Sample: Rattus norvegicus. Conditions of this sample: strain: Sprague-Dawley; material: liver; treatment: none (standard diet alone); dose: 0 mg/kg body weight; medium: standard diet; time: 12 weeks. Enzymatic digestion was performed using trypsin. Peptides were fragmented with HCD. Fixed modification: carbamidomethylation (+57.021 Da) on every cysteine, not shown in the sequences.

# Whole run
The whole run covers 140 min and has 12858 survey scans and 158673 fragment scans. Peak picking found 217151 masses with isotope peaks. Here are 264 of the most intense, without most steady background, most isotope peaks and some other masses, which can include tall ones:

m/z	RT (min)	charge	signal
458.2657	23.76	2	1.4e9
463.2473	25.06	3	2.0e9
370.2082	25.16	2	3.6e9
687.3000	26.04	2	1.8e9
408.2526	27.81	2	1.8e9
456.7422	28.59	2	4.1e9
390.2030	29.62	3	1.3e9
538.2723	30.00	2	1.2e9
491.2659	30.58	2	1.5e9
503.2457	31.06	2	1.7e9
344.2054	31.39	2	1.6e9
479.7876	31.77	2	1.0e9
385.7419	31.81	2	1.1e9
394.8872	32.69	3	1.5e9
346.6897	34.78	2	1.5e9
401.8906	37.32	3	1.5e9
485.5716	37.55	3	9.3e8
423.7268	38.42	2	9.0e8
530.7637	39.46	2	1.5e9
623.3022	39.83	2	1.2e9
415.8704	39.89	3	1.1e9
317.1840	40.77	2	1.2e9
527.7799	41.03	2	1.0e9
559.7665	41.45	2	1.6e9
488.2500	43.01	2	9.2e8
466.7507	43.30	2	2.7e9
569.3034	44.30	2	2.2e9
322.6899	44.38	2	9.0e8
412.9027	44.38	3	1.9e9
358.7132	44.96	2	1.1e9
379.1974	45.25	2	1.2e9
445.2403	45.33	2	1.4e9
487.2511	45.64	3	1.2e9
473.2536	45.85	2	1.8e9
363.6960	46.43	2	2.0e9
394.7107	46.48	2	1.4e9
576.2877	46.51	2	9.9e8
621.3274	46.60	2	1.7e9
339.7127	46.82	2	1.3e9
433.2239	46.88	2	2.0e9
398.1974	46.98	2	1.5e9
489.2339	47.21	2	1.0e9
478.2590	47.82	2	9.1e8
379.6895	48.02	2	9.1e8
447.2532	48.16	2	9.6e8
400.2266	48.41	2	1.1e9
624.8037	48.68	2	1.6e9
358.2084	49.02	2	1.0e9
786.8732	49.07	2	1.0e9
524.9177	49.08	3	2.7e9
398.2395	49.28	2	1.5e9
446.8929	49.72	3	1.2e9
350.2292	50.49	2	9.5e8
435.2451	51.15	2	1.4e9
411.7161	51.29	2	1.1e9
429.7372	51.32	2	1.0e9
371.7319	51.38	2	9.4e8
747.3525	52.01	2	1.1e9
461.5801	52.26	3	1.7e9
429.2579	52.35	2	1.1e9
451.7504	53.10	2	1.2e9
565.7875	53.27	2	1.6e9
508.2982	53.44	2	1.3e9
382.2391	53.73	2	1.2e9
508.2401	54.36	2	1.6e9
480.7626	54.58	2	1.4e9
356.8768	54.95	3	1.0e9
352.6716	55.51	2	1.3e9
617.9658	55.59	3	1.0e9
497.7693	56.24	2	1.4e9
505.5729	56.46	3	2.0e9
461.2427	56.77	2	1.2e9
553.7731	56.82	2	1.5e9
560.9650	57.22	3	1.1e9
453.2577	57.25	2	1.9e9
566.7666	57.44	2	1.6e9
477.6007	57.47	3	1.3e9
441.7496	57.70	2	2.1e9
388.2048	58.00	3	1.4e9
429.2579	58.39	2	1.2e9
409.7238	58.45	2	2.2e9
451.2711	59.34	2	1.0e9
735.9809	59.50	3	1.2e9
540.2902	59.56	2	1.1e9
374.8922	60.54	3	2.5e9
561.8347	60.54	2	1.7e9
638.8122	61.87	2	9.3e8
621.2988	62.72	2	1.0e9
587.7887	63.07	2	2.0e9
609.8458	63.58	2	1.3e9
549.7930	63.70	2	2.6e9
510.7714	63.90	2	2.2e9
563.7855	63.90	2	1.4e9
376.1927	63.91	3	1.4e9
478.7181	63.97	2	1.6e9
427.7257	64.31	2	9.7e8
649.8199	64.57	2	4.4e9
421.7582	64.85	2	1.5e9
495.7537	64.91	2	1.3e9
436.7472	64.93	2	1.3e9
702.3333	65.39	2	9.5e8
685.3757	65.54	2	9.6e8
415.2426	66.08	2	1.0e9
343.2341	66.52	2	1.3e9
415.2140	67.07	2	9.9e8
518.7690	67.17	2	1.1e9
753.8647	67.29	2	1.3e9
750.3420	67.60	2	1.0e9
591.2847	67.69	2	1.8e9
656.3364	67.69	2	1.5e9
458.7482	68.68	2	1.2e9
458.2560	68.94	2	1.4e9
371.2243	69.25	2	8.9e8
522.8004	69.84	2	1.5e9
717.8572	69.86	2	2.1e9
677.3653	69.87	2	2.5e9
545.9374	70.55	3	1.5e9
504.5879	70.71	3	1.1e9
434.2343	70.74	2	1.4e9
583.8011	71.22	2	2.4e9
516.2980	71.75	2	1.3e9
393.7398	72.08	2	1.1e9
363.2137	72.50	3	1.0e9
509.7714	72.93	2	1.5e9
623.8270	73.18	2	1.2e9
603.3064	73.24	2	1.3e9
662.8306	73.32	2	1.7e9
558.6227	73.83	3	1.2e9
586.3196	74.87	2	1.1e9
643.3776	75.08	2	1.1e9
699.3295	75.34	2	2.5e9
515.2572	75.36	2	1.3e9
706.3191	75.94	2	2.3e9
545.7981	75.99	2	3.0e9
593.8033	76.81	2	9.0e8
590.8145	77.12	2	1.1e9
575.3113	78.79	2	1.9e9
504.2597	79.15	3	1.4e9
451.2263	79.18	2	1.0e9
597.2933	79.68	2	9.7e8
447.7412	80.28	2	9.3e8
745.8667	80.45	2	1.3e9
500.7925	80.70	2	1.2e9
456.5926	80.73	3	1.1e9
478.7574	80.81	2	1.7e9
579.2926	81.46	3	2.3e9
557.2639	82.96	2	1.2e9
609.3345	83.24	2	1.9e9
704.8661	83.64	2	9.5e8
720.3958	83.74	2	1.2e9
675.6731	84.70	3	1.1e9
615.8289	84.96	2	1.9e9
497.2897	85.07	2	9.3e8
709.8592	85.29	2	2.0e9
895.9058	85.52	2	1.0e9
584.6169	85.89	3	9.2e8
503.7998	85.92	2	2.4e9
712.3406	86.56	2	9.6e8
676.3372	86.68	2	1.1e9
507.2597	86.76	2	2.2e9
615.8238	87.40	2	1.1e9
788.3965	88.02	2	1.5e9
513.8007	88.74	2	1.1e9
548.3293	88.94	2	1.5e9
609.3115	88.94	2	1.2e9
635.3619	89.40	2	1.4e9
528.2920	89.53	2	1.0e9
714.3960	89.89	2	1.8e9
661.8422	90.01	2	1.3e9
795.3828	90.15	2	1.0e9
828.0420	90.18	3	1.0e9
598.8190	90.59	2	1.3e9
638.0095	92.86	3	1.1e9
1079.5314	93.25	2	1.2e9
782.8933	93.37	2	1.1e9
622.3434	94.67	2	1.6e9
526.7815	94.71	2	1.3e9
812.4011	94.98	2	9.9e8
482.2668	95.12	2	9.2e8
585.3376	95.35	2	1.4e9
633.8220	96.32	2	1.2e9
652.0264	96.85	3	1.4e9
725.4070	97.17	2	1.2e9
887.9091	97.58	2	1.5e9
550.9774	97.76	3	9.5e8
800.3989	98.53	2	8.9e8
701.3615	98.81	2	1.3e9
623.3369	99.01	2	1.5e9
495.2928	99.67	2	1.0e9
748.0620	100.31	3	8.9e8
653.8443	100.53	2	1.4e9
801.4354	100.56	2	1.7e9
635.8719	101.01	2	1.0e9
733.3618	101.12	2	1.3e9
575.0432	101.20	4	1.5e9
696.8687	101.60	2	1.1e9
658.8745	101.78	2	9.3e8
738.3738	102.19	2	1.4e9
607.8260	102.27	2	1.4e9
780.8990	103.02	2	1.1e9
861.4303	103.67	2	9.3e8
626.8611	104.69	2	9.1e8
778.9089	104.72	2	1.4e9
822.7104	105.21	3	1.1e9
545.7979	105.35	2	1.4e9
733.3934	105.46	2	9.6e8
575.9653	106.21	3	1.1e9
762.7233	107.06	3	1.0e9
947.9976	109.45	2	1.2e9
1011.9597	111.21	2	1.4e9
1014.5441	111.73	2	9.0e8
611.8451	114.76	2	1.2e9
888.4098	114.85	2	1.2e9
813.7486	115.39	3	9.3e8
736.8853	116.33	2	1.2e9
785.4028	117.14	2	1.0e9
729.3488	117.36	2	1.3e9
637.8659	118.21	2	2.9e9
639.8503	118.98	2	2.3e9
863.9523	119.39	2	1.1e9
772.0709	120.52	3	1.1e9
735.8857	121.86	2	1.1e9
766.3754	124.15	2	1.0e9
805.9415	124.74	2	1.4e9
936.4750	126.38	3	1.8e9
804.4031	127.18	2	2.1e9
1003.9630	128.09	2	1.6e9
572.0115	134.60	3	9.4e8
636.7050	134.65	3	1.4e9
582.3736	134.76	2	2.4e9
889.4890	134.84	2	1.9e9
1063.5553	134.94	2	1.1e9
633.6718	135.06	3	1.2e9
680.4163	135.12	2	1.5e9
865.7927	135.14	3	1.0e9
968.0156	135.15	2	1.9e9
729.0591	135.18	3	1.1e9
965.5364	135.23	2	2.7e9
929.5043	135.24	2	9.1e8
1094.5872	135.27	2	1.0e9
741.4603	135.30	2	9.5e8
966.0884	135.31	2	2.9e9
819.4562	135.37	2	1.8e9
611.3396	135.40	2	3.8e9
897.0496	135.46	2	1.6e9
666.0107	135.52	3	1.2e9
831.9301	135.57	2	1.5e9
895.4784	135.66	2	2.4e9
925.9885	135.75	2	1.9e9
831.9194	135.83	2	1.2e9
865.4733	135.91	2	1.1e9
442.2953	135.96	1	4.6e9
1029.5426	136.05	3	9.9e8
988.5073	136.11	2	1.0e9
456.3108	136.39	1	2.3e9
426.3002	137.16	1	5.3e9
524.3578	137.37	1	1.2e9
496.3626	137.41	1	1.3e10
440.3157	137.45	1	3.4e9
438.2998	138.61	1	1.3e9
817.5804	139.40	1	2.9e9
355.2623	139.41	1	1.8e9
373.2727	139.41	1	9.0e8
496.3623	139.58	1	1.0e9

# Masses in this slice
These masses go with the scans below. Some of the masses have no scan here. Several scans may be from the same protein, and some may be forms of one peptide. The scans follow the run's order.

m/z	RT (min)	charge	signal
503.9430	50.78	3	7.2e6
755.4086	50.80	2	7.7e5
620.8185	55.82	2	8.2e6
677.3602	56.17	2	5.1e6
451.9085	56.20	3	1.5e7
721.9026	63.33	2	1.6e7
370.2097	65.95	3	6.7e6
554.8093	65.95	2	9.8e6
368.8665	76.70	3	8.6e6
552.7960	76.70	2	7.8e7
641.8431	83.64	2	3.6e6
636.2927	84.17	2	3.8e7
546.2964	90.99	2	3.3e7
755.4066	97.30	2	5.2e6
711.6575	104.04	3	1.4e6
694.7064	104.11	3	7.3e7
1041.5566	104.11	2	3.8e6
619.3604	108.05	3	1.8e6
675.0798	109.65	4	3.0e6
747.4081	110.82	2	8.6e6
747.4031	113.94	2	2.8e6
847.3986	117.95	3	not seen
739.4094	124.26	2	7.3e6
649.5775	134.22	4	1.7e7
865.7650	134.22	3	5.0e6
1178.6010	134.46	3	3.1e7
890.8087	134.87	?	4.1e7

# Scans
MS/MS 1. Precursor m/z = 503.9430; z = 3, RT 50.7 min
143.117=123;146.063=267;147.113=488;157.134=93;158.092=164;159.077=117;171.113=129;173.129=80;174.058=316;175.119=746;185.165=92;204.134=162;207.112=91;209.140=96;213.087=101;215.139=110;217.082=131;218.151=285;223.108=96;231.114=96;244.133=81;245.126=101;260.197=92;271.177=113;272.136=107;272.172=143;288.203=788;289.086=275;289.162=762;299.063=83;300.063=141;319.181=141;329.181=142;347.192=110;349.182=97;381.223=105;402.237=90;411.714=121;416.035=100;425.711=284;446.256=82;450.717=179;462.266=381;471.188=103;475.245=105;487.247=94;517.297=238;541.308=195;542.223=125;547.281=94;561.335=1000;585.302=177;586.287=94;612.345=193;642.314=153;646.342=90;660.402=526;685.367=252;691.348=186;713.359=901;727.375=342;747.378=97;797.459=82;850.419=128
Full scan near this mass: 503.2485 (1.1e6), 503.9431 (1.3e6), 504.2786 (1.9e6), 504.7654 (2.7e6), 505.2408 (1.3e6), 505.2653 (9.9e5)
Labelled peaks:
ion	m/z
y1	175.119
y3	349.182
y4	462.266
y5	561.335
y6	660.402
y7	797.459
b5	585.302
b6	642.314
b7	713.359
b8	850.419
b8++	425.711
b9++	475.245
y1-NH3	158.092
y2-NH3	245.126
Suggested sequence: RLAEDGAHVVISSR [secure, 99%]
Protein: Dehydrogenase/reductase SDR family member 4 (Dhrs4, Q8VID1)

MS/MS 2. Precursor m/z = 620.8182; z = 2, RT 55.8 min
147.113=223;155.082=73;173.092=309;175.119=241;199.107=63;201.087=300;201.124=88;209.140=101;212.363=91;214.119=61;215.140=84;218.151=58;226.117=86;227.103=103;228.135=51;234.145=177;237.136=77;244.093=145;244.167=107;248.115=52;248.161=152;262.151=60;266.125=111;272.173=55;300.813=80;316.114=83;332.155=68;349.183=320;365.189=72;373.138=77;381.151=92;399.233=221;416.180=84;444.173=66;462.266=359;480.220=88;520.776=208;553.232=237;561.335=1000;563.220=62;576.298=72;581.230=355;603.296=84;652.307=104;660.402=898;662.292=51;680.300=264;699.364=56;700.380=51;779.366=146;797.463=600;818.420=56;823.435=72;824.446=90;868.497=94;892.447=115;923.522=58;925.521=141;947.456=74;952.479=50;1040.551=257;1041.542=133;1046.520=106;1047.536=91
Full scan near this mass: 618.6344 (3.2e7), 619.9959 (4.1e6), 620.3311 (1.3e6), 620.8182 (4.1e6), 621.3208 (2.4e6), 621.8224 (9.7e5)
Relative to scan 1, the neutral mass is about 269.19 Da lighter. The peaks in common include scan 1's y1, y3, y4, y5, y6 and y7. Shifted by that mass: that scan's b5 to 316.114 (b3 here), b6 to 373.138 (b4 here), b7 to 444.173 (b5 here), b8 to 581.230 (b6 here).
Labelled peaks:
ion	m/z
y1	175.119
y2	262.151
y3	349.183
y4	462.266
y5	561.335
y6	660.402
y7	797.463
y7++	399.233
y8	868.497
y9	925.521
y10	1040.551
y10++	520.776
b2	201.087
b3	316.114
b4	373.138
b5	444.173
b6	581.230
b7	680.300
b8	779.366
b9	892.447
y3-NH3	332.155
y11-H2O++	576.298
b6-H2O	563.220
b7-H2O	662.292
a2	173.092
a5	416.180
a6	553.232
a7	652.307
int IS	201.124
int HV-CO	209.140
int HV	237.136
int DGA	244.093
int GAH	266.125
int DGAH	381.151
Suggested sequence: AEDGAHVVISSR [secure, 99%]
Protein: Dehydrogenase/reductase SDR family member 4 (Dhrs4, Q8VID1)

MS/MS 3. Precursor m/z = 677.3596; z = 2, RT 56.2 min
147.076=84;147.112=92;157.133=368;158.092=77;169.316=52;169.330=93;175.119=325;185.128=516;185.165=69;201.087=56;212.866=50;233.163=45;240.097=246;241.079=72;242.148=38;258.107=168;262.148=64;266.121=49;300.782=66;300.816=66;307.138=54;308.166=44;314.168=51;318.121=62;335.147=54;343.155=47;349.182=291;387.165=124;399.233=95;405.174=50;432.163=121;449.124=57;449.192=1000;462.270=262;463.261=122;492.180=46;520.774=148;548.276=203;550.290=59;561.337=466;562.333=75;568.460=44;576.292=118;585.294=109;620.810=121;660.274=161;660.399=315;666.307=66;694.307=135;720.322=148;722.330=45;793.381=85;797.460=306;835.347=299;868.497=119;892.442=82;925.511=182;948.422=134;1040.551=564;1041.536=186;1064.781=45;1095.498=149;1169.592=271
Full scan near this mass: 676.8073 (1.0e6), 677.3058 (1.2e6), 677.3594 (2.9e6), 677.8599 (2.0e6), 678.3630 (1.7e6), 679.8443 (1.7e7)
Against scan 2, this peptide measures about 113.08 Da heavier. Shared peaks include that scan's y5, y6, y7, y7++, y8, y9, y10 and y10++. Moved by the same mass: that scan's b2 to 314.168 (b3 here), b6 to 694.307 (b7 here), b7 to 793.381 (b8 here), b8 to 892.442 (b9 here).
Labelled peaks:
ion	m/z
y1	175.119
y2	262.148
y3	349.182
y4	462.270
y5	561.337
y6	660.399
y7	797.460
y7++	399.233
y8	868.497
y9	925.511
y9++	463.261
y10	1040.551
y10++	520.774
y11	1169.592
y11++	585.294
y12++	620.810
b2	185.128
b3	314.168
b7	694.307
b8	793.381
b9	892.442
y1-NH3	158.092
y11-H2O++	576.292
a2	157.133
int AE	201.087
int GAH	266.121
Suggested sequence: LAEDGAHVVISSR [secure, 99%]
Protein: Dehydrogenase/reductase SDR family member 4 (Dhrs4, Q8VID1)

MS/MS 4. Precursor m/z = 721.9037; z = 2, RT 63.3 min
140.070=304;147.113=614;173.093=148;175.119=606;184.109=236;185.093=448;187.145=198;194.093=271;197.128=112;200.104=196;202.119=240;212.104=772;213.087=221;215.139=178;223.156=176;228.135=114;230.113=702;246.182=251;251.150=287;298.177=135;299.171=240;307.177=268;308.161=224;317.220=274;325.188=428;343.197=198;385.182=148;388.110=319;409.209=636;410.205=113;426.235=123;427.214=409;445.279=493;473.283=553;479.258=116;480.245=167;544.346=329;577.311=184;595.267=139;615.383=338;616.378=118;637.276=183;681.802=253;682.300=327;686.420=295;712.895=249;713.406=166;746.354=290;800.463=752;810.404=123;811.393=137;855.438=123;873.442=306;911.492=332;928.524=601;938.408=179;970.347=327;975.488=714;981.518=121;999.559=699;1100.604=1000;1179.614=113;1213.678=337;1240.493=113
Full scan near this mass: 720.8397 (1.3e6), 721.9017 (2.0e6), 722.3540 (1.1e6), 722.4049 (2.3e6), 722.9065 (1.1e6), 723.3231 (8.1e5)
Labelled peaks:
ion	m/z
y1	147.113
y2	246.182
y3	317.220
y4	445.279
y5	544.346
y6	615.383
y7	686.420
y8	800.463
y9	928.524
y10	999.559
y11	1100.604
y12	1213.678
b2	230.113
b3	343.197
y9-NH3	911.492
b2-H2O	212.104
b2-NH3	213.087
b3-H2O	325.188
b4-H2O	426.235
b4-NH3	427.214
b8-H2O	810.404
b8-NH3	811.393
b12-H2O	1179.614
a2	202.119
prec-H2O++	712.895
int TA	173.093
int TI-CO	187.145
int TI-H2O	197.128
int AQ	200.104
int TI	215.139
int VQ	228.135
int AVQ	299.171
int AQNA	385.182
Suggested sequence: QTITAQNAAVQAVK [secure, 99%]
Protein: MICOS complex subunit Mic60 (Immt, Q3KR86)

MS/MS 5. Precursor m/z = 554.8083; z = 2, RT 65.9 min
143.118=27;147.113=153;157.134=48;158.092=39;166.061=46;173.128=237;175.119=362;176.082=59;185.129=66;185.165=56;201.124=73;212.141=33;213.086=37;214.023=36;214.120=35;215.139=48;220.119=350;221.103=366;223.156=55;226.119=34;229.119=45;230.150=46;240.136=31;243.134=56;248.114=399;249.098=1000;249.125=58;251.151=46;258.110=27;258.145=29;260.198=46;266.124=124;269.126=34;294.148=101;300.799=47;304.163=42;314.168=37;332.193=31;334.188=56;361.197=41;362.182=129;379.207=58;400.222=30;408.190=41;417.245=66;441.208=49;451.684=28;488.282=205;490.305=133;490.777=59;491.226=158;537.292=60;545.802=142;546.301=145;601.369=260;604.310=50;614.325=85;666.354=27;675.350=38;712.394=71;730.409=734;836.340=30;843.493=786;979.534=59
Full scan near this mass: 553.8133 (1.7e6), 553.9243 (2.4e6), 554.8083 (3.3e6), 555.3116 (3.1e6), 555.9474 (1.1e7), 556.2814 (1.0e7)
Labelled peaks:
ion	m/z
y1	175.119
y2	304.163
y3	417.245
y4	488.282
y5	601.369
y6	730.409
y7	843.493
y8++	490.777
b2	266.124
b3	379.207
y1-NH3	158.092
y3-NH3	400.222
y6-H2O	712.394
b2-H2O	248.114
b2-NH3	249.098
b3-H2O	361.197
b3-NH3	362.182
b4-NH3	491.226
b5-NH3	604.310
b6-NH3	675.350
prec-H2O++	545.802
prec-NH3++	546.301
int LA-CO	157.134
int LA	185.129
int IE-CO	215.139
int HI-CO	223.156
int IE	243.134
int HI	251.151
int ELA	314.168
Suggested sequence: QHIELALER [secure, 99%]
Protein: MICOS complex subunit Mic60 (Immt, Q3KR86)

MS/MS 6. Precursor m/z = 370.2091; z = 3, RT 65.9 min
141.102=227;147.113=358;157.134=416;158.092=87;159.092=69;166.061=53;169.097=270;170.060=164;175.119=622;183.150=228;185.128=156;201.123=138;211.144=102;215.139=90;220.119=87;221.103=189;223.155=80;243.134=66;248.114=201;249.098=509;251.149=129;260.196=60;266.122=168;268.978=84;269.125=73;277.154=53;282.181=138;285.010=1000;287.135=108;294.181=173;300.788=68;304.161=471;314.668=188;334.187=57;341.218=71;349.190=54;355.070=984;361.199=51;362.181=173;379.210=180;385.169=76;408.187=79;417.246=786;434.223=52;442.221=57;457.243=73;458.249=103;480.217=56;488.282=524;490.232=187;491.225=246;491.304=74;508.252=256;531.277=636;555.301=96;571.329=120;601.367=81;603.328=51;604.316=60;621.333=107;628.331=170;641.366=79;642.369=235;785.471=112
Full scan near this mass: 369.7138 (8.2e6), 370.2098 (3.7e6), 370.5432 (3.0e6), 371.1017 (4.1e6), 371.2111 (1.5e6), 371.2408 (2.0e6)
Same neutral mass as scan 5, in a different charge state and at about the same time. Shared peaks include that scan's b2, b3, y1, y2, y3, y4 and y5.
Labelled peaks:
ion	m/z
y1	175.119
y2	304.161
y3	417.246
y4	488.282
y5	601.367
b2	266.122
b3	379.210
b4	508.252
b5	621.333
y1-NH3	158.092
y2-NH3	287.135
b2-H2O	248.114
b2-NH3	249.098
b3-H2O	361.199
b3-NH3	362.181
b4-NH3	491.225
b5-H2O	603.328
b5-NH3	604.316
Suggested sequence: QHIELALER [secure, 99%]
Protein: MICOS complex subunit Mic60 (Immt, Q3KR86)

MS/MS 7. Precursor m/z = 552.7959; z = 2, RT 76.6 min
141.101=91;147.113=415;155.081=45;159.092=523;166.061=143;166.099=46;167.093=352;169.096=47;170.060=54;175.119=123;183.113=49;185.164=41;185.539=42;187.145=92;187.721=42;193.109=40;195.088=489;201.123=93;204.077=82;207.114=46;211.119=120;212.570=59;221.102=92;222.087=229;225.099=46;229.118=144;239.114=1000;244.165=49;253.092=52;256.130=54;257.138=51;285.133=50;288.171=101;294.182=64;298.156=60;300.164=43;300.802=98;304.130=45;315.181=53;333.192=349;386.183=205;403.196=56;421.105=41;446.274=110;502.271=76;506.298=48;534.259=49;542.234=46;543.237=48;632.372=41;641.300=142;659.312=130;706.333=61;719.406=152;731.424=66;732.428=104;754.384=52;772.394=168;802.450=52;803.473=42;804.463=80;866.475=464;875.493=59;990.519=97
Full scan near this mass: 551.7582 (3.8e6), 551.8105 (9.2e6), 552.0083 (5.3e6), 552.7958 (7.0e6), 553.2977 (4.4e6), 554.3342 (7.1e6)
Labelled peaks:
ion	m/z
y1	147.113
y2	333.192
y3	446.274
y5	632.372
y6	719.406
y7	866.475
y8++	502.271
b2	239.114
b3	386.183
b6	659.312
b7	772.394
y2-H2O	315.181
b2-H2O	221.102
b5-H2O	542.234
b6-H2O	641.300
b7-H2O	754.384
a2	211.119
int HF-CO	257.138
int HF	285.133
imm. W	159.092
Suggested sequence: THFSSVLWK [secure, 99%]
Protein: Dehydrogenase/reductase SDR family member 4 (Dhrs4, Q8VID1)

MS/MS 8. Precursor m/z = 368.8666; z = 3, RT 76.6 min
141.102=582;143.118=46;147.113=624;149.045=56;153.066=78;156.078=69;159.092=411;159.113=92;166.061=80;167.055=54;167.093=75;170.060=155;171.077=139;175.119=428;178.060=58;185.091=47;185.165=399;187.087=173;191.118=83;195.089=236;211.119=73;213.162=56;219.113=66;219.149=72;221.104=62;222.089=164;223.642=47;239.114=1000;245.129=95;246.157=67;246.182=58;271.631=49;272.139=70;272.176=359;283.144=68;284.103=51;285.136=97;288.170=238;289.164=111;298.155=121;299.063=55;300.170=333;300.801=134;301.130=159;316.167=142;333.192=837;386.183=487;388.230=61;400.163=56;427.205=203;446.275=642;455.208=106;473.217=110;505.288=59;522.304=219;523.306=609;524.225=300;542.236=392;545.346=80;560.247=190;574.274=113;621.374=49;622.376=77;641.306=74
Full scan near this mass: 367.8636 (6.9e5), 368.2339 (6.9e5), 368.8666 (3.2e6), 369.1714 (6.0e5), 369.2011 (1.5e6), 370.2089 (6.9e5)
The same neutral mass as scan 7, in a different charge state and at about the same time. The peaks in common include scan 7's b2, b3, y1, y2 and y3.
Labelled peaks:
ion	m/z
y1	147.113
y2	333.192
y3	446.275
y3++	223.642
y4	545.346
b2	239.114
b3	386.183
b4	473.217
b5	560.247
y2-NH3	316.167
b2-H2O	221.104
b4-H2O	455.208
b5-H2O	542.236
b6-H2O	641.306
a2	211.119
int VL-CO	185.165
int VL	213.162
int LW-CO	272.176
int HF	285.136
int LW	300.170
imm. W	159.092
Suggested sequence: THFSSVLWK [secure, 99%]
Protein: Dehydrogenase/reductase SDR family member 4 (Dhrs4, Q8VID1)

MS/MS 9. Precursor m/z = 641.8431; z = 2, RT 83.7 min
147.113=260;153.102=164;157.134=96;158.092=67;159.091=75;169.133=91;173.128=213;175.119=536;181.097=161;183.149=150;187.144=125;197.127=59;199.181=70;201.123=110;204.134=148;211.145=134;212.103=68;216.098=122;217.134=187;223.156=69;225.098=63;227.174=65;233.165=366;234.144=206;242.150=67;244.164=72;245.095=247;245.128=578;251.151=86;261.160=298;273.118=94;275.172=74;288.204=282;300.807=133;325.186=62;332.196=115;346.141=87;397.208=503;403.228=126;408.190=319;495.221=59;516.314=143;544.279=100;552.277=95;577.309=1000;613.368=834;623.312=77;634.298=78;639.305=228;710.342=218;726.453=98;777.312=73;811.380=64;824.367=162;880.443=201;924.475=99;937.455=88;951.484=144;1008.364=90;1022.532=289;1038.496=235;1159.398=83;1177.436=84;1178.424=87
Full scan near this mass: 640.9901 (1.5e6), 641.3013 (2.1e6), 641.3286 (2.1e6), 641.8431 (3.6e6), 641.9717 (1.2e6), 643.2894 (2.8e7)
Labelled peaks:
ion	m/z
y1	147.113
y5	552.277
y6	639.305
y7	710.342
y9	880.443
y10	951.484
y11	1022.532
b2	261.160
b3	332.196
b4	403.228
a2	233.165
int ASG	216.098
int AGL	242.150
Suggested sequence: IFAAGLASGANYK [secure, 99%]
Protein: Ras-interacting protein 1 (Rasip1, A0A8L2QHS0)

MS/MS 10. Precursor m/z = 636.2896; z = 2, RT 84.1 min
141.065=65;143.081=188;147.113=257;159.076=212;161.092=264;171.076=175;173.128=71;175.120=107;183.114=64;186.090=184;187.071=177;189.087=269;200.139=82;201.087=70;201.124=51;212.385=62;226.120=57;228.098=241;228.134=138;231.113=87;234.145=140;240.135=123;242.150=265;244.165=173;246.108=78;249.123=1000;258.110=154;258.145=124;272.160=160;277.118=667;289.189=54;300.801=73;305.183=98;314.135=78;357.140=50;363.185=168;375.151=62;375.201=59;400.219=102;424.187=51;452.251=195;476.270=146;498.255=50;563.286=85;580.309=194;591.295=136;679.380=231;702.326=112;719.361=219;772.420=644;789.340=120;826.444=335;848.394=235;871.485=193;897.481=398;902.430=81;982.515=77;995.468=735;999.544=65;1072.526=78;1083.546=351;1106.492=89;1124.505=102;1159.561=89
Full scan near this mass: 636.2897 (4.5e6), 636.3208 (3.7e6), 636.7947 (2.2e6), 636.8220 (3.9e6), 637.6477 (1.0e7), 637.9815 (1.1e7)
Labelled peaks:
ion	m/z
y1	147.113
y3	363.185
y4	476.270
y5	591.295
y6	719.361
y7	848.394
y8	995.468
y9	1124.505
b2	277.118
b3	424.187
y2-H2O	258.145
y6-NH3	702.326
y9-H2O	1106.492
a2	249.123
Suggested sequence: FEFEQDLSEK [probable, 90%]
Protein: MICOS complex subunit Mic60 (Immt, Q3KR86)
Likely co-fragmented peptide: STGEAFVQFASK [z=2] - b2 189.087, y2 234.145, b3 246.108, y3 305.183, b4 375.151, y4 452.251, y5 580.309, y6 679.380, y7 826.444, y8 897.481, y10 1083.546

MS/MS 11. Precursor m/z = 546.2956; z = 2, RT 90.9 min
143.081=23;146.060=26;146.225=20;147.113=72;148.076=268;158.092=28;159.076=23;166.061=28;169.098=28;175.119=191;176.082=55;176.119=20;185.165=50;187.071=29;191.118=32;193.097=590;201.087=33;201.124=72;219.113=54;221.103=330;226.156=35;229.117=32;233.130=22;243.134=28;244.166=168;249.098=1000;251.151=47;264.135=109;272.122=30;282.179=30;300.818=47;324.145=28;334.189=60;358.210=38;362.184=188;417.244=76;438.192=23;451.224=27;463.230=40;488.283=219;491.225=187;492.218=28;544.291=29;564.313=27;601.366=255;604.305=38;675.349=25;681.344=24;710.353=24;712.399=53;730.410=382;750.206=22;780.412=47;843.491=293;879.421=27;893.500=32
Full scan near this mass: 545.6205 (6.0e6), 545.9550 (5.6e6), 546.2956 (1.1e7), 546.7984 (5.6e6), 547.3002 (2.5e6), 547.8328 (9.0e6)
Compared with scan 5, this peptide measures about 17.03 Da lighter. Shared peaks include that scan's y1, y3, y4, y5, y6 and y7. Shifted by that mass: scan 5's b2 to 249.098, b3 to 362.184.
Labelled peaks:
ion	m/z
y1	175.119
y3	417.244
y4	488.283
y5	601.366
y6	730.410
y7	843.491
b2	249.098
b3	362.184
b4	491.225
b5	604.305
b6	675.349
y1-NH3	158.092
y6-H2O	712.399
a2	221.103
a3	334.189
a4	463.230
int IE	243.134
int HI	251.151
Suggested sequence: [Gln->pyro-Glu]-QHIELALER [secure, 99%]
Protein: MICOS complex subunit Mic60 (Immt, Q3KR86)

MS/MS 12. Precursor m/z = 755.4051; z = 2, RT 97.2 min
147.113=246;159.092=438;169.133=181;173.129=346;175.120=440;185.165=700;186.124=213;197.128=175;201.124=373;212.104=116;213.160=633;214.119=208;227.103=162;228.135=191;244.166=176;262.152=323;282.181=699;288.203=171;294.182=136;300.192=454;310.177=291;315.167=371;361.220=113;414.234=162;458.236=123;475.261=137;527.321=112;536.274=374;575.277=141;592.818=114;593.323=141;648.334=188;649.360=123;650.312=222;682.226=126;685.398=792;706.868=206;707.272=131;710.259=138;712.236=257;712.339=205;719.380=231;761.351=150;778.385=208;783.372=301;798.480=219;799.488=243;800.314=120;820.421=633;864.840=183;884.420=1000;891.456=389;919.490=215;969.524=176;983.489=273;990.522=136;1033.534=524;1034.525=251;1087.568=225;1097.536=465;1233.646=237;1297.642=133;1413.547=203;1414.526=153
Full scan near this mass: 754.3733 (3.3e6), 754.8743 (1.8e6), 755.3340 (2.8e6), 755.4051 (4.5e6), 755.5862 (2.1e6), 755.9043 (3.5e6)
Labelled peaks:
ion	m/z
y1	147.113
y6	712.339
y7	783.372
y8	884.420
y9	983.489
y10	1097.536
y12	1297.642
b2	213.160
b3	300.192
b5	527.321
b8	798.480
y6-CH4SO	648.334
y7-CH4SO	719.380
y8-CH4SO	820.421
y9-CH4SO	919.490
y10-CH4SO	1033.534
y12-CH4SO	1233.646
b3-H2O	282.181
a2	185.165
int SIN	315.167
int SINV	414.234
Suggested sequence: VLSINVTASAM[Oxidation]M[Oxidation]IK [secure, 99%]
Protein: Dehydrogenase/reductase SDR family member 4 (Dhrs4, Q8VID1)

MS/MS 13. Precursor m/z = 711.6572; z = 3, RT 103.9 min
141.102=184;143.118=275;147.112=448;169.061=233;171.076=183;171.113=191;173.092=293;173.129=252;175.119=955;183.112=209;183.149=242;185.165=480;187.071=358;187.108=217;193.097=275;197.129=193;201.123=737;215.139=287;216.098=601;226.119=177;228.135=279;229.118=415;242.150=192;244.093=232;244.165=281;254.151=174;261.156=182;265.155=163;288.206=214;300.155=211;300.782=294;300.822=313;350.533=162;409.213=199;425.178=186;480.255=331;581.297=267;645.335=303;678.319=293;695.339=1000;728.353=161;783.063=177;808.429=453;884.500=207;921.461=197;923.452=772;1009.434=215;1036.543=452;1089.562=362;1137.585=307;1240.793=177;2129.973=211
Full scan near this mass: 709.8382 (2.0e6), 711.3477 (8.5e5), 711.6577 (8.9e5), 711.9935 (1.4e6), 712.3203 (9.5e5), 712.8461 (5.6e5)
Labelled peaks:
ion	m/z
y1	175.119
y3	409.213
y4	480.255
y5	581.297
y6	695.339
y7	808.429
y8	923.452
y9	1036.543
y10	1137.585
b2	216.098
y6-NH3	678.319
Suggested sequence: SQEQM[Oxidation]DNFTLDINTAYAR [secure, 99%]
Protein: MICOS complex subunit Mic60 (Immt, Q3KR86)

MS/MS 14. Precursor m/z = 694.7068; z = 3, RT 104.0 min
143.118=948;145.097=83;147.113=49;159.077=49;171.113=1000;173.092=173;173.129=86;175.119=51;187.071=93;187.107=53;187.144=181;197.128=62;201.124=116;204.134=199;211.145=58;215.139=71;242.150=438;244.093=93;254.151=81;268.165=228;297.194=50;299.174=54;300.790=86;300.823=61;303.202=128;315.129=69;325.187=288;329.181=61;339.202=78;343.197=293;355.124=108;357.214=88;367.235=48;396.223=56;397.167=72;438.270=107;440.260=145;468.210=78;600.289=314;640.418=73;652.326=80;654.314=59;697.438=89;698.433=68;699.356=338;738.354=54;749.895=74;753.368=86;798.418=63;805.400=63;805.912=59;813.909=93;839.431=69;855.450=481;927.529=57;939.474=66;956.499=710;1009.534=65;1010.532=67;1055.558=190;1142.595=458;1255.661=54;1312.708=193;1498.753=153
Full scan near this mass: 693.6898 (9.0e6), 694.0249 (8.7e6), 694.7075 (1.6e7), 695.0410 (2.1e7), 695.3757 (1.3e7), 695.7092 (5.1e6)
Labelled peaks:
ion	m/z
y1	147.113
y2	204.134
y3	303.202
y4	440.260
y5	600.289
y6	699.356
y7	798.418
y8	855.450
y9	956.499
y10	1055.558
y11	1142.595
y12	1255.661
y13	1312.708
y15	1498.753
y15++	749.895
y16++	813.909
b2	171.113
b3	242.150
b4	343.197
y2-NH3	187.107
y9-NH3	939.474
y16-NH3++	805.400
b4-H2O	325.187
b5-H2O	438.270
b8-NH3	753.368
b11-H2O	1009.534
b11-NH3	1010.532
a2	143.118
int AT-CO	145.097
int TG	159.077
int AT	173.092
int LS-CO	173.129
int GE	187.071
int TL-CO	187.144
int TL-H2O	197.128
int LS	201.124
int TL	215.139
int GEG	244.093
int QGE	315.129
int GLSV	357.214
int VCH	397.167
Suggested sequence: AVATLQGEGLSVTGVVCHVGK [secure, 99%]
Protein: Dehydrogenase/reductase SDR family member 4 (Dhrs4, Q8VID1)

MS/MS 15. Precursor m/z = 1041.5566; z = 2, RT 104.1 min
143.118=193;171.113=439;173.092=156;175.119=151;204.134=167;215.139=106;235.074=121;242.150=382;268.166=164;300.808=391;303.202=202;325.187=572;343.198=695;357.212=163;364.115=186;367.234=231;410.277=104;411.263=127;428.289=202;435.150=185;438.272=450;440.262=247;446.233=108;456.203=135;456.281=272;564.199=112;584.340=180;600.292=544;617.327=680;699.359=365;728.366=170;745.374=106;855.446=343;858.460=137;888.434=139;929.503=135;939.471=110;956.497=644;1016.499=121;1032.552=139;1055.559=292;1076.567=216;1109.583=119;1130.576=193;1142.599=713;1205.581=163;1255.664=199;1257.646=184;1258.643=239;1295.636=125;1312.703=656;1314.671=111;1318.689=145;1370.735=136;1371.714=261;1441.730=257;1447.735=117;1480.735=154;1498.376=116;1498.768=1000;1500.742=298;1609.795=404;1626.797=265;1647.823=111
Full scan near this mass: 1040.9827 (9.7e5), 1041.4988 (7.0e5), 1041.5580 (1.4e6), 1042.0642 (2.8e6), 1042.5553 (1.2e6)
Same neutral mass as scan 14, at another charge and at about the same time. The peaks in common include scan 14's y5, y6, y8, y9, y10, y11, y13 and y15.
Labelled peaks:
ion	m/z
y2	204.134
y3	303.202
y4	440.262
y5	600.292
y6	699.359
y8	855.446
y9	956.497
y10	1055.559
y11	1142.599
y13	1312.703
y15	1498.768
b2	171.113
b3	242.150
b4	343.198
b5	456.281
b6	584.340
y9-NH3	939.471
y16-NH3	1609.795
b4-H2O	325.187
b5-H2O	438.272
b12-NH3	1109.583
a2	143.118
a5	428.289
prec-H2O++	1032.552
int AT	173.092
int TL	215.139
int GLSV	357.212
Suggested sequence: AVATLQGEGLSVTGVVCHVGK [secure, 99%]
Protein: Dehydrogenase/reductase SDR family member 4 (Dhrs4, Q8VID1)
Likely co-fragmented peptide: VTTM[Oxidation]DAELEFAIQPNTTGK [z=2] - y6 617.327, y9 929.503, y10 1076.567, y13 1447.735

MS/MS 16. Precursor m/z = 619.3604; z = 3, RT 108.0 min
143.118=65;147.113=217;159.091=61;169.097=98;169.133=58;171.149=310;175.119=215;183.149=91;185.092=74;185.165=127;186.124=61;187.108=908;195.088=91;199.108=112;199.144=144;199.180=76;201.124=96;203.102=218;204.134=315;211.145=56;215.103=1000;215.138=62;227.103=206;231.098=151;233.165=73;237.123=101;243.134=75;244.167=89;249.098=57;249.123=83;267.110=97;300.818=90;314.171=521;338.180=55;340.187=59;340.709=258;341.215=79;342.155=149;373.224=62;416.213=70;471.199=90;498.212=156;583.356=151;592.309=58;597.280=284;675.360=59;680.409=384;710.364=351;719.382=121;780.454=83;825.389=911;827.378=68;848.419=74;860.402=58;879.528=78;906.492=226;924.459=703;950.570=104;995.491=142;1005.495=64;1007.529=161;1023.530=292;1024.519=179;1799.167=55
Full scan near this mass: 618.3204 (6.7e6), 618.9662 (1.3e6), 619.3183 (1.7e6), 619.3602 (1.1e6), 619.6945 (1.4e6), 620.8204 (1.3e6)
Labelled peaks:
ion	m/z
y1	175.119
y3	373.224
y5	583.356
y6	680.409
y6++	340.709
y8	906.492
b8	780.454
b9	879.528
b10	950.570
Suggested sequence: KLPELAAGVAPEPPLPTR [probable, 90%]
Protein: Ras-interacting protein 1 (Rasip1, A0A8L2QHS0)
Likely co-fragmented peptide: DVVVDLVCYR [z=2] - b2 215.103, b3 314.171, y2 338.180, y3 498.212, y4 597.280, y5 710.364, y6 825.389, y7 924.459, y8 1023.530

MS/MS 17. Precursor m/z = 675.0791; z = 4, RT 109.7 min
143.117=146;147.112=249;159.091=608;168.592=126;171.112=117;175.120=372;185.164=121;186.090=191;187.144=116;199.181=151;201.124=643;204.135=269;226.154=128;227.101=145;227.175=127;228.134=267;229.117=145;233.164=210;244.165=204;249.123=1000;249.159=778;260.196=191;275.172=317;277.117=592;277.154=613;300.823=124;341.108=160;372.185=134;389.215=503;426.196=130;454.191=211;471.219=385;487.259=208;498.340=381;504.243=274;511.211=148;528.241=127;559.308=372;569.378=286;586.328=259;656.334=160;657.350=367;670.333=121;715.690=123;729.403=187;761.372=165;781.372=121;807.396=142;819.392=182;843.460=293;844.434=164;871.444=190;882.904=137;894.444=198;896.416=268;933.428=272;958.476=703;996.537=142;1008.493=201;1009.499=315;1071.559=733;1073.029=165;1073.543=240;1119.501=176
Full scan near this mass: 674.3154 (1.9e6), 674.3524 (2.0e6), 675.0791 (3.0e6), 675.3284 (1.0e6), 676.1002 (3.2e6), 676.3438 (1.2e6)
Labelled peaks:
ion	m/z
y1	175.120
y14++	894.444
y16++	1008.493
y19+++	807.396
b2	277.117
a2	249.123
prec-H2O++++	670.333
Suggested sequence: FEFEQDLSEKLSEQELEFHRR picked at isotope +1 [outside chance, 30%]
Protein: MICOS complex subunit Mic60 (Immt, Q3KR86), if the peptide is right

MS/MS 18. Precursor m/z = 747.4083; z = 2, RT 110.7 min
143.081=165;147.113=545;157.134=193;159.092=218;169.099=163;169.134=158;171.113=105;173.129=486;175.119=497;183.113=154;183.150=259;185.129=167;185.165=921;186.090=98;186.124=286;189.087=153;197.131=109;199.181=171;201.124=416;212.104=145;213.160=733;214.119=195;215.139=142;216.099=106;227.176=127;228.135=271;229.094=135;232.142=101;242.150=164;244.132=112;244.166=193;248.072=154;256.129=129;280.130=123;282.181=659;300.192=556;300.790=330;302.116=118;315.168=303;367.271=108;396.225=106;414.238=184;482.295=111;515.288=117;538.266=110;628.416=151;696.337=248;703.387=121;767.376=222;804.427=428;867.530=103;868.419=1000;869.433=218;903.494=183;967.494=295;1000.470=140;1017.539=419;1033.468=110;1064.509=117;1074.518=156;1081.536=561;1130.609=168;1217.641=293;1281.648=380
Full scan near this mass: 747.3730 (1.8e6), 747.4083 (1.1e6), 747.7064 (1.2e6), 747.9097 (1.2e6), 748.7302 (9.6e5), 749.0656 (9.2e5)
Relative to scan 12, the neutral mass is about 15.99 Da lighter. The peaks in common include that scan's b2, b3 and y1. Moved by the same mass: scan 12's y6 to 696.337, y7 to 767.376, y8 to 868.419, y9 to 967.494, y10 to 1081.536.
Labelled peaks:
ion	m/z
y1	147.113
y4	538.266
y6	696.337
y7	767.376
y8	868.419
y9	967.494
y10	1081.536
y12	1281.648
b2	213.160
b3	300.192
y8-CH4SO	804.427
y9-CH4SO	903.494
y10-CH4SO	1017.539
y10-NH3	1064.509
b3-H2O	282.181
a2	185.165
int SIN	315.168
Suggested sequence: VLSINVTASAMM[Oxidation]IK [uncertain, 50%]; alternatively VLSINVTASAM[Oxidation]MIK [uncertain, 50%]
The peaks do not settle the modification site.
Protein: Dehydrogenase/reductase SDR family member 4 (Dhrs4, Q8VID1)

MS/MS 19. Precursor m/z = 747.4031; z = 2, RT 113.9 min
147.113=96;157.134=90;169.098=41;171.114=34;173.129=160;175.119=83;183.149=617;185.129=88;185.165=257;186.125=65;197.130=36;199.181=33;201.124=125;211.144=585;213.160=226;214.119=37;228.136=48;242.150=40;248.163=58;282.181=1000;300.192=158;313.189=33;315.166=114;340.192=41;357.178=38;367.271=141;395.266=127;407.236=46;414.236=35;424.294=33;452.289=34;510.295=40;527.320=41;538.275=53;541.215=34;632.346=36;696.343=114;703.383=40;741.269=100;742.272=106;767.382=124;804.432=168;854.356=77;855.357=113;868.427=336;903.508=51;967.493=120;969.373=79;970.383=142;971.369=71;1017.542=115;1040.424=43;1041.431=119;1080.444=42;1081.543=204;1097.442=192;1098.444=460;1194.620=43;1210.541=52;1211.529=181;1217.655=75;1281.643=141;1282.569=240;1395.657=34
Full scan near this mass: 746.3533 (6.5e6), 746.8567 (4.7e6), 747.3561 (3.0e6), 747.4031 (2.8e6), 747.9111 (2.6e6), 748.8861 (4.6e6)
Relative to scan 12, this peptide measures about 16.00 Da lighter. The peaks in common include that scan's b2, b3, b5 and y1. Moved by the same mass: that scan's y6 to 696.343, y7 to 767.382, y8 to 868.427, y9 to 967.493, y10 to 1081.543.
Labelled peaks:
ion	m/z
y1	147.113
y3	407.236
y4	538.275
y6	696.343
y7	767.382
y8	868.427
y9	967.493
y10	1081.543
y11	1194.620
y12	1281.643
b2	213.160
b3	300.192
b5	527.320
y6-CH4SO	632.346
y7-CH4SO	703.383
y8-CH4SO	804.432
y10-CH4SO	1017.542
y12-CH4SO	1217.655
b3-H2O	282.181
b4-H2O	395.266
b5-NH3	510.295
a2	185.165
int SIN	315.166
int SINV	414.236
Suggested sequence: VLSINVTASAMM[Oxidation]IK [probable, 85%]
Protein: Dehydrogenase/reductase SDR family member 4 (Dhrs4, Q8VID1)

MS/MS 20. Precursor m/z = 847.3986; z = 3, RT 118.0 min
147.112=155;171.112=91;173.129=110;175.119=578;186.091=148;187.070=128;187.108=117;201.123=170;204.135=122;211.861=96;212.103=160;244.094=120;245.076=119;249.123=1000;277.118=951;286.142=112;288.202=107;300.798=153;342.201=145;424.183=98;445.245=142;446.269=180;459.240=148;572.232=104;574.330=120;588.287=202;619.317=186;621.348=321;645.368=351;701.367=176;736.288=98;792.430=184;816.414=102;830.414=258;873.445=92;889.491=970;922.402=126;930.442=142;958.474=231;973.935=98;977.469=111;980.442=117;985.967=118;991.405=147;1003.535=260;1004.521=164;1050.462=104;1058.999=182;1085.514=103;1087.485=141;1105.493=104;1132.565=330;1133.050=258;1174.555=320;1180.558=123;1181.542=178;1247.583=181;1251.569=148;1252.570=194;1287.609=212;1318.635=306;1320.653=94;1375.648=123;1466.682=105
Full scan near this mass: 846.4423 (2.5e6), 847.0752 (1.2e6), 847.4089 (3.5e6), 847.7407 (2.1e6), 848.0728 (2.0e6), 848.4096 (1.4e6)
Labelled peaks:
ion	m/z
y1	175.119
y3	459.240
y4	588.287
y5	701.367
y6	830.414
y7	958.474
y9	1174.555
y10	1287.609
y13++	816.414
y15++	930.442
y17++	1058.999
y18++	1132.565
b2	277.118
b3	424.183
y16-NH3++	985.967
a2	249.123
Suggested sequence: FEFEQDLSEKLSEQELEFHR [probable, 90%]
Protein: MICOS complex subunit Mic60 (Immt, Q3KR86)

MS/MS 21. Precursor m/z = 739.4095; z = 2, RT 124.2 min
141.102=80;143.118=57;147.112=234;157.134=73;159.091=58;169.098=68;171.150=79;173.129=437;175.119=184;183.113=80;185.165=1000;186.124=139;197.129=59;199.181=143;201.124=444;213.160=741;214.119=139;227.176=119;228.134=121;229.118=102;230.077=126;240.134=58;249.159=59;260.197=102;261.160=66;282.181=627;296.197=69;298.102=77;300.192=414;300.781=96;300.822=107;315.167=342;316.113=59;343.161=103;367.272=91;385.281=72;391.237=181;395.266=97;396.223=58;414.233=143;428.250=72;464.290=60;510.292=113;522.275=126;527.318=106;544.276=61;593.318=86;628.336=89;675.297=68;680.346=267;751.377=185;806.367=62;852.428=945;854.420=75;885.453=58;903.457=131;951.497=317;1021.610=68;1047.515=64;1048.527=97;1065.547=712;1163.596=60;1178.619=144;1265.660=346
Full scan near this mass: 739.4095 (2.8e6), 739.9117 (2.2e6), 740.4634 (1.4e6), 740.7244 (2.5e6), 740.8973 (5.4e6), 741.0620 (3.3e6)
Relative to scan 19, the neutral mass is about 15.99 Da lighter. Recurring here: scan 19's b2, b3, b5 and y1. Moved by the same mass: that scan's y4 to 522.275, y6 to 680.346, y7 to 751.377, y8 to 852.428, y9 to 951.497.
Labelled peaks:
ion	m/z
y1	147.112
y2	260.197
y3	391.237
y4	522.275
y5	593.318
y6	680.346
y7	751.377
y8	852.428
y9	951.497
y10	1065.547
y11	1178.619
y12	1265.660
b2	213.160
b3	300.192
b5	527.318
y10-NH3	1048.527
b3-H2O	282.181
b4-H2O	395.266
b5-NH3	510.292
a2	185.165
int LS-CO	173.129
int LS-H2O	183.113
int NV-CO	186.124
int LS	201.124
int NV	214.119
int IN	228.134
int SIN	315.167
int SINV	414.233
int LSIN	428.250
Suggested sequence: VLSINVTASAMMIK [secure, 99%]
Protein: Dehydrogenase/reductase SDR family member 4 (Dhrs4, Q8VID1)

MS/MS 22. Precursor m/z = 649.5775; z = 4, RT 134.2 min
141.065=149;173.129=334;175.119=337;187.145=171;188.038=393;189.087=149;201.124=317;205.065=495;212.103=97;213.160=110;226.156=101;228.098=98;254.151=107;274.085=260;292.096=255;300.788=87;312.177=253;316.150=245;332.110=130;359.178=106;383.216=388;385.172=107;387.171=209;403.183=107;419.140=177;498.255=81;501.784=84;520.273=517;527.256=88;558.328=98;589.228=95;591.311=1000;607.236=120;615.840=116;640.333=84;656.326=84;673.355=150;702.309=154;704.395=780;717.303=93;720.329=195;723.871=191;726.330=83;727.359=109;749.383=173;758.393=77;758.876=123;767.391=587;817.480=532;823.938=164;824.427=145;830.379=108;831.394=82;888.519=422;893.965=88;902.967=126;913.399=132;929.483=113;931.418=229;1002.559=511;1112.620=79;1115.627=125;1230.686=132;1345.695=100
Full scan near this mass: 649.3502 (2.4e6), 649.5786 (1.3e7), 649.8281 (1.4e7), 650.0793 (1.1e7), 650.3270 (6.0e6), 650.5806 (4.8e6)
Labelled peaks:
ion	m/z
y1	175.119
y2	312.177
y3	383.216
y4	520.273
y5	591.311
y6	704.395
y7	817.480
y8	888.519
y9	1002.559
y9++	501.784
y10++	558.328
y11	1230.686
y11++	615.840
y12	1345.695
y12++	673.355
y13++	723.871
y14++	767.391
y15++	823.938
y17++	902.967
b2	205.065
b3	292.096
b6	607.236
b7	720.329
y14-H2O++	758.393
y14-NH3++	758.876
y17-H2O++	893.965
y18-H2O++	929.483
b2-CH4SO	141.065
b3-CH4SO	228.098
b3-H2O	274.085
b4-H2O	387.171
b6-H2O	589.228
b7-CH4SO	656.326
b7-H2O	702.309
b8-CH4SO	727.359
b9-H2O	830.379
b10-H2O	931.418
int SI-CO	173.129
int ST	189.087
int SI	201.124
int ISD	316.150
int TDD	332.110
int SISD	403.183
int STDD	419.140
Suggested sequence: GM[Oxidation]SISDLAGTLSTDDLNALIAHAHR [secure, 99%]
Protein: MICOS complex subunit Mic60 (Immt, Q3KR86)

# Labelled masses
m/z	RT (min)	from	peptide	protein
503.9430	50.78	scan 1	RLAEDGAHVVISSR	Dhrs4
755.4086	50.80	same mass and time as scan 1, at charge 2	RLAEDGAHVVISSR	Dhrs4
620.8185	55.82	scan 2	AEDGAHVVISSR	Dhrs4
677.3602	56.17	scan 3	LAEDGAHVVISSR	Dhrs4
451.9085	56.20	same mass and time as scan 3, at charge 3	LAEDGAHVVISSR	Dhrs4
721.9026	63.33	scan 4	QTITAQNAAVQAVK	Immt
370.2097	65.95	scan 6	QHIELALER	Immt
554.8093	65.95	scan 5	QHIELALER	Immt
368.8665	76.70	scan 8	THFSSVLWK	Dhrs4
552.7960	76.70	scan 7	THFSSVLWK	Dhrs4
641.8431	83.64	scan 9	IFAAGLASGANYK	Rasip1
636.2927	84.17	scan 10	FEFEQDLSEK	Immt
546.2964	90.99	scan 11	[Gln->pyro-Glu]-QHIELALER	Immt
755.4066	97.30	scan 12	VLSINVTASAM[Oxidation]M[Oxidation]IK	Dhrs4
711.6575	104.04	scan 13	SQEQM[Oxidation]DNFTLDINTAYAR	Immt
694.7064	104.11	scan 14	AVATLQGEGLSVTGVVCHVGK	Dhrs4
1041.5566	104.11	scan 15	AVATLQGEGLSVTGVVCHVGK	Dhrs4
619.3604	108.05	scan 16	KLPELAAGVAPEPPLPTR	Rasip1
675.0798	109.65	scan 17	FEFEQDLSEKLSEQELEFHRR picked at isotope +1 (only a guess)	Immt, if the peptide is right
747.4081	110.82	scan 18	VLSINVTASAMM[Oxidation]IK (site uncertain)	Dhrs4
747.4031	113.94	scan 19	VLSINVTASAMM[Oxidation]IK	Dhrs4
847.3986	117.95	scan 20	FEFEQDLSEKLSEQELEFHR	Immt
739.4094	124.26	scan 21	VLSINVTASAMMIK	Dhrs4
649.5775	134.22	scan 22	GM[Oxidation]SISDLAGTLSTDDLNALIAHAHR	Immt
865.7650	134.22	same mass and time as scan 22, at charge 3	GM[Oxidation]SISDLAGTLSTDDLNALIAHAHR	Immt
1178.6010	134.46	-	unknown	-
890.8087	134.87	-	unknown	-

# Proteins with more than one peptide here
- Scans 1, 2, 3, 7, 8, 12, 14, 15, 18, 19 and 21: 6 peptides of Dehydrogenase/reductase SDR family member 4 (Dhrs4, Q8VID1). These scans cover residues 52-65, 73-93, 138-151 and 218-226 of its 279 residues.
- Scans 4, 5, 6, 10, 11, 13, 20 and 22: 6 peptides of MICOS complex subunit Mic60 (Immt, Q3KR86). These scans cover residues 189-202, 338-362, 380-388, 459-478 and 480-497 of its 609 residues. Scan 17 may belong here too.
- Scans 9 and 16: 2 peptides of Ras-interacting protein 1 (Rasip1, A0A8L2QHS0). These scans cover residues 119-136 and 146-158 of its 960 residues.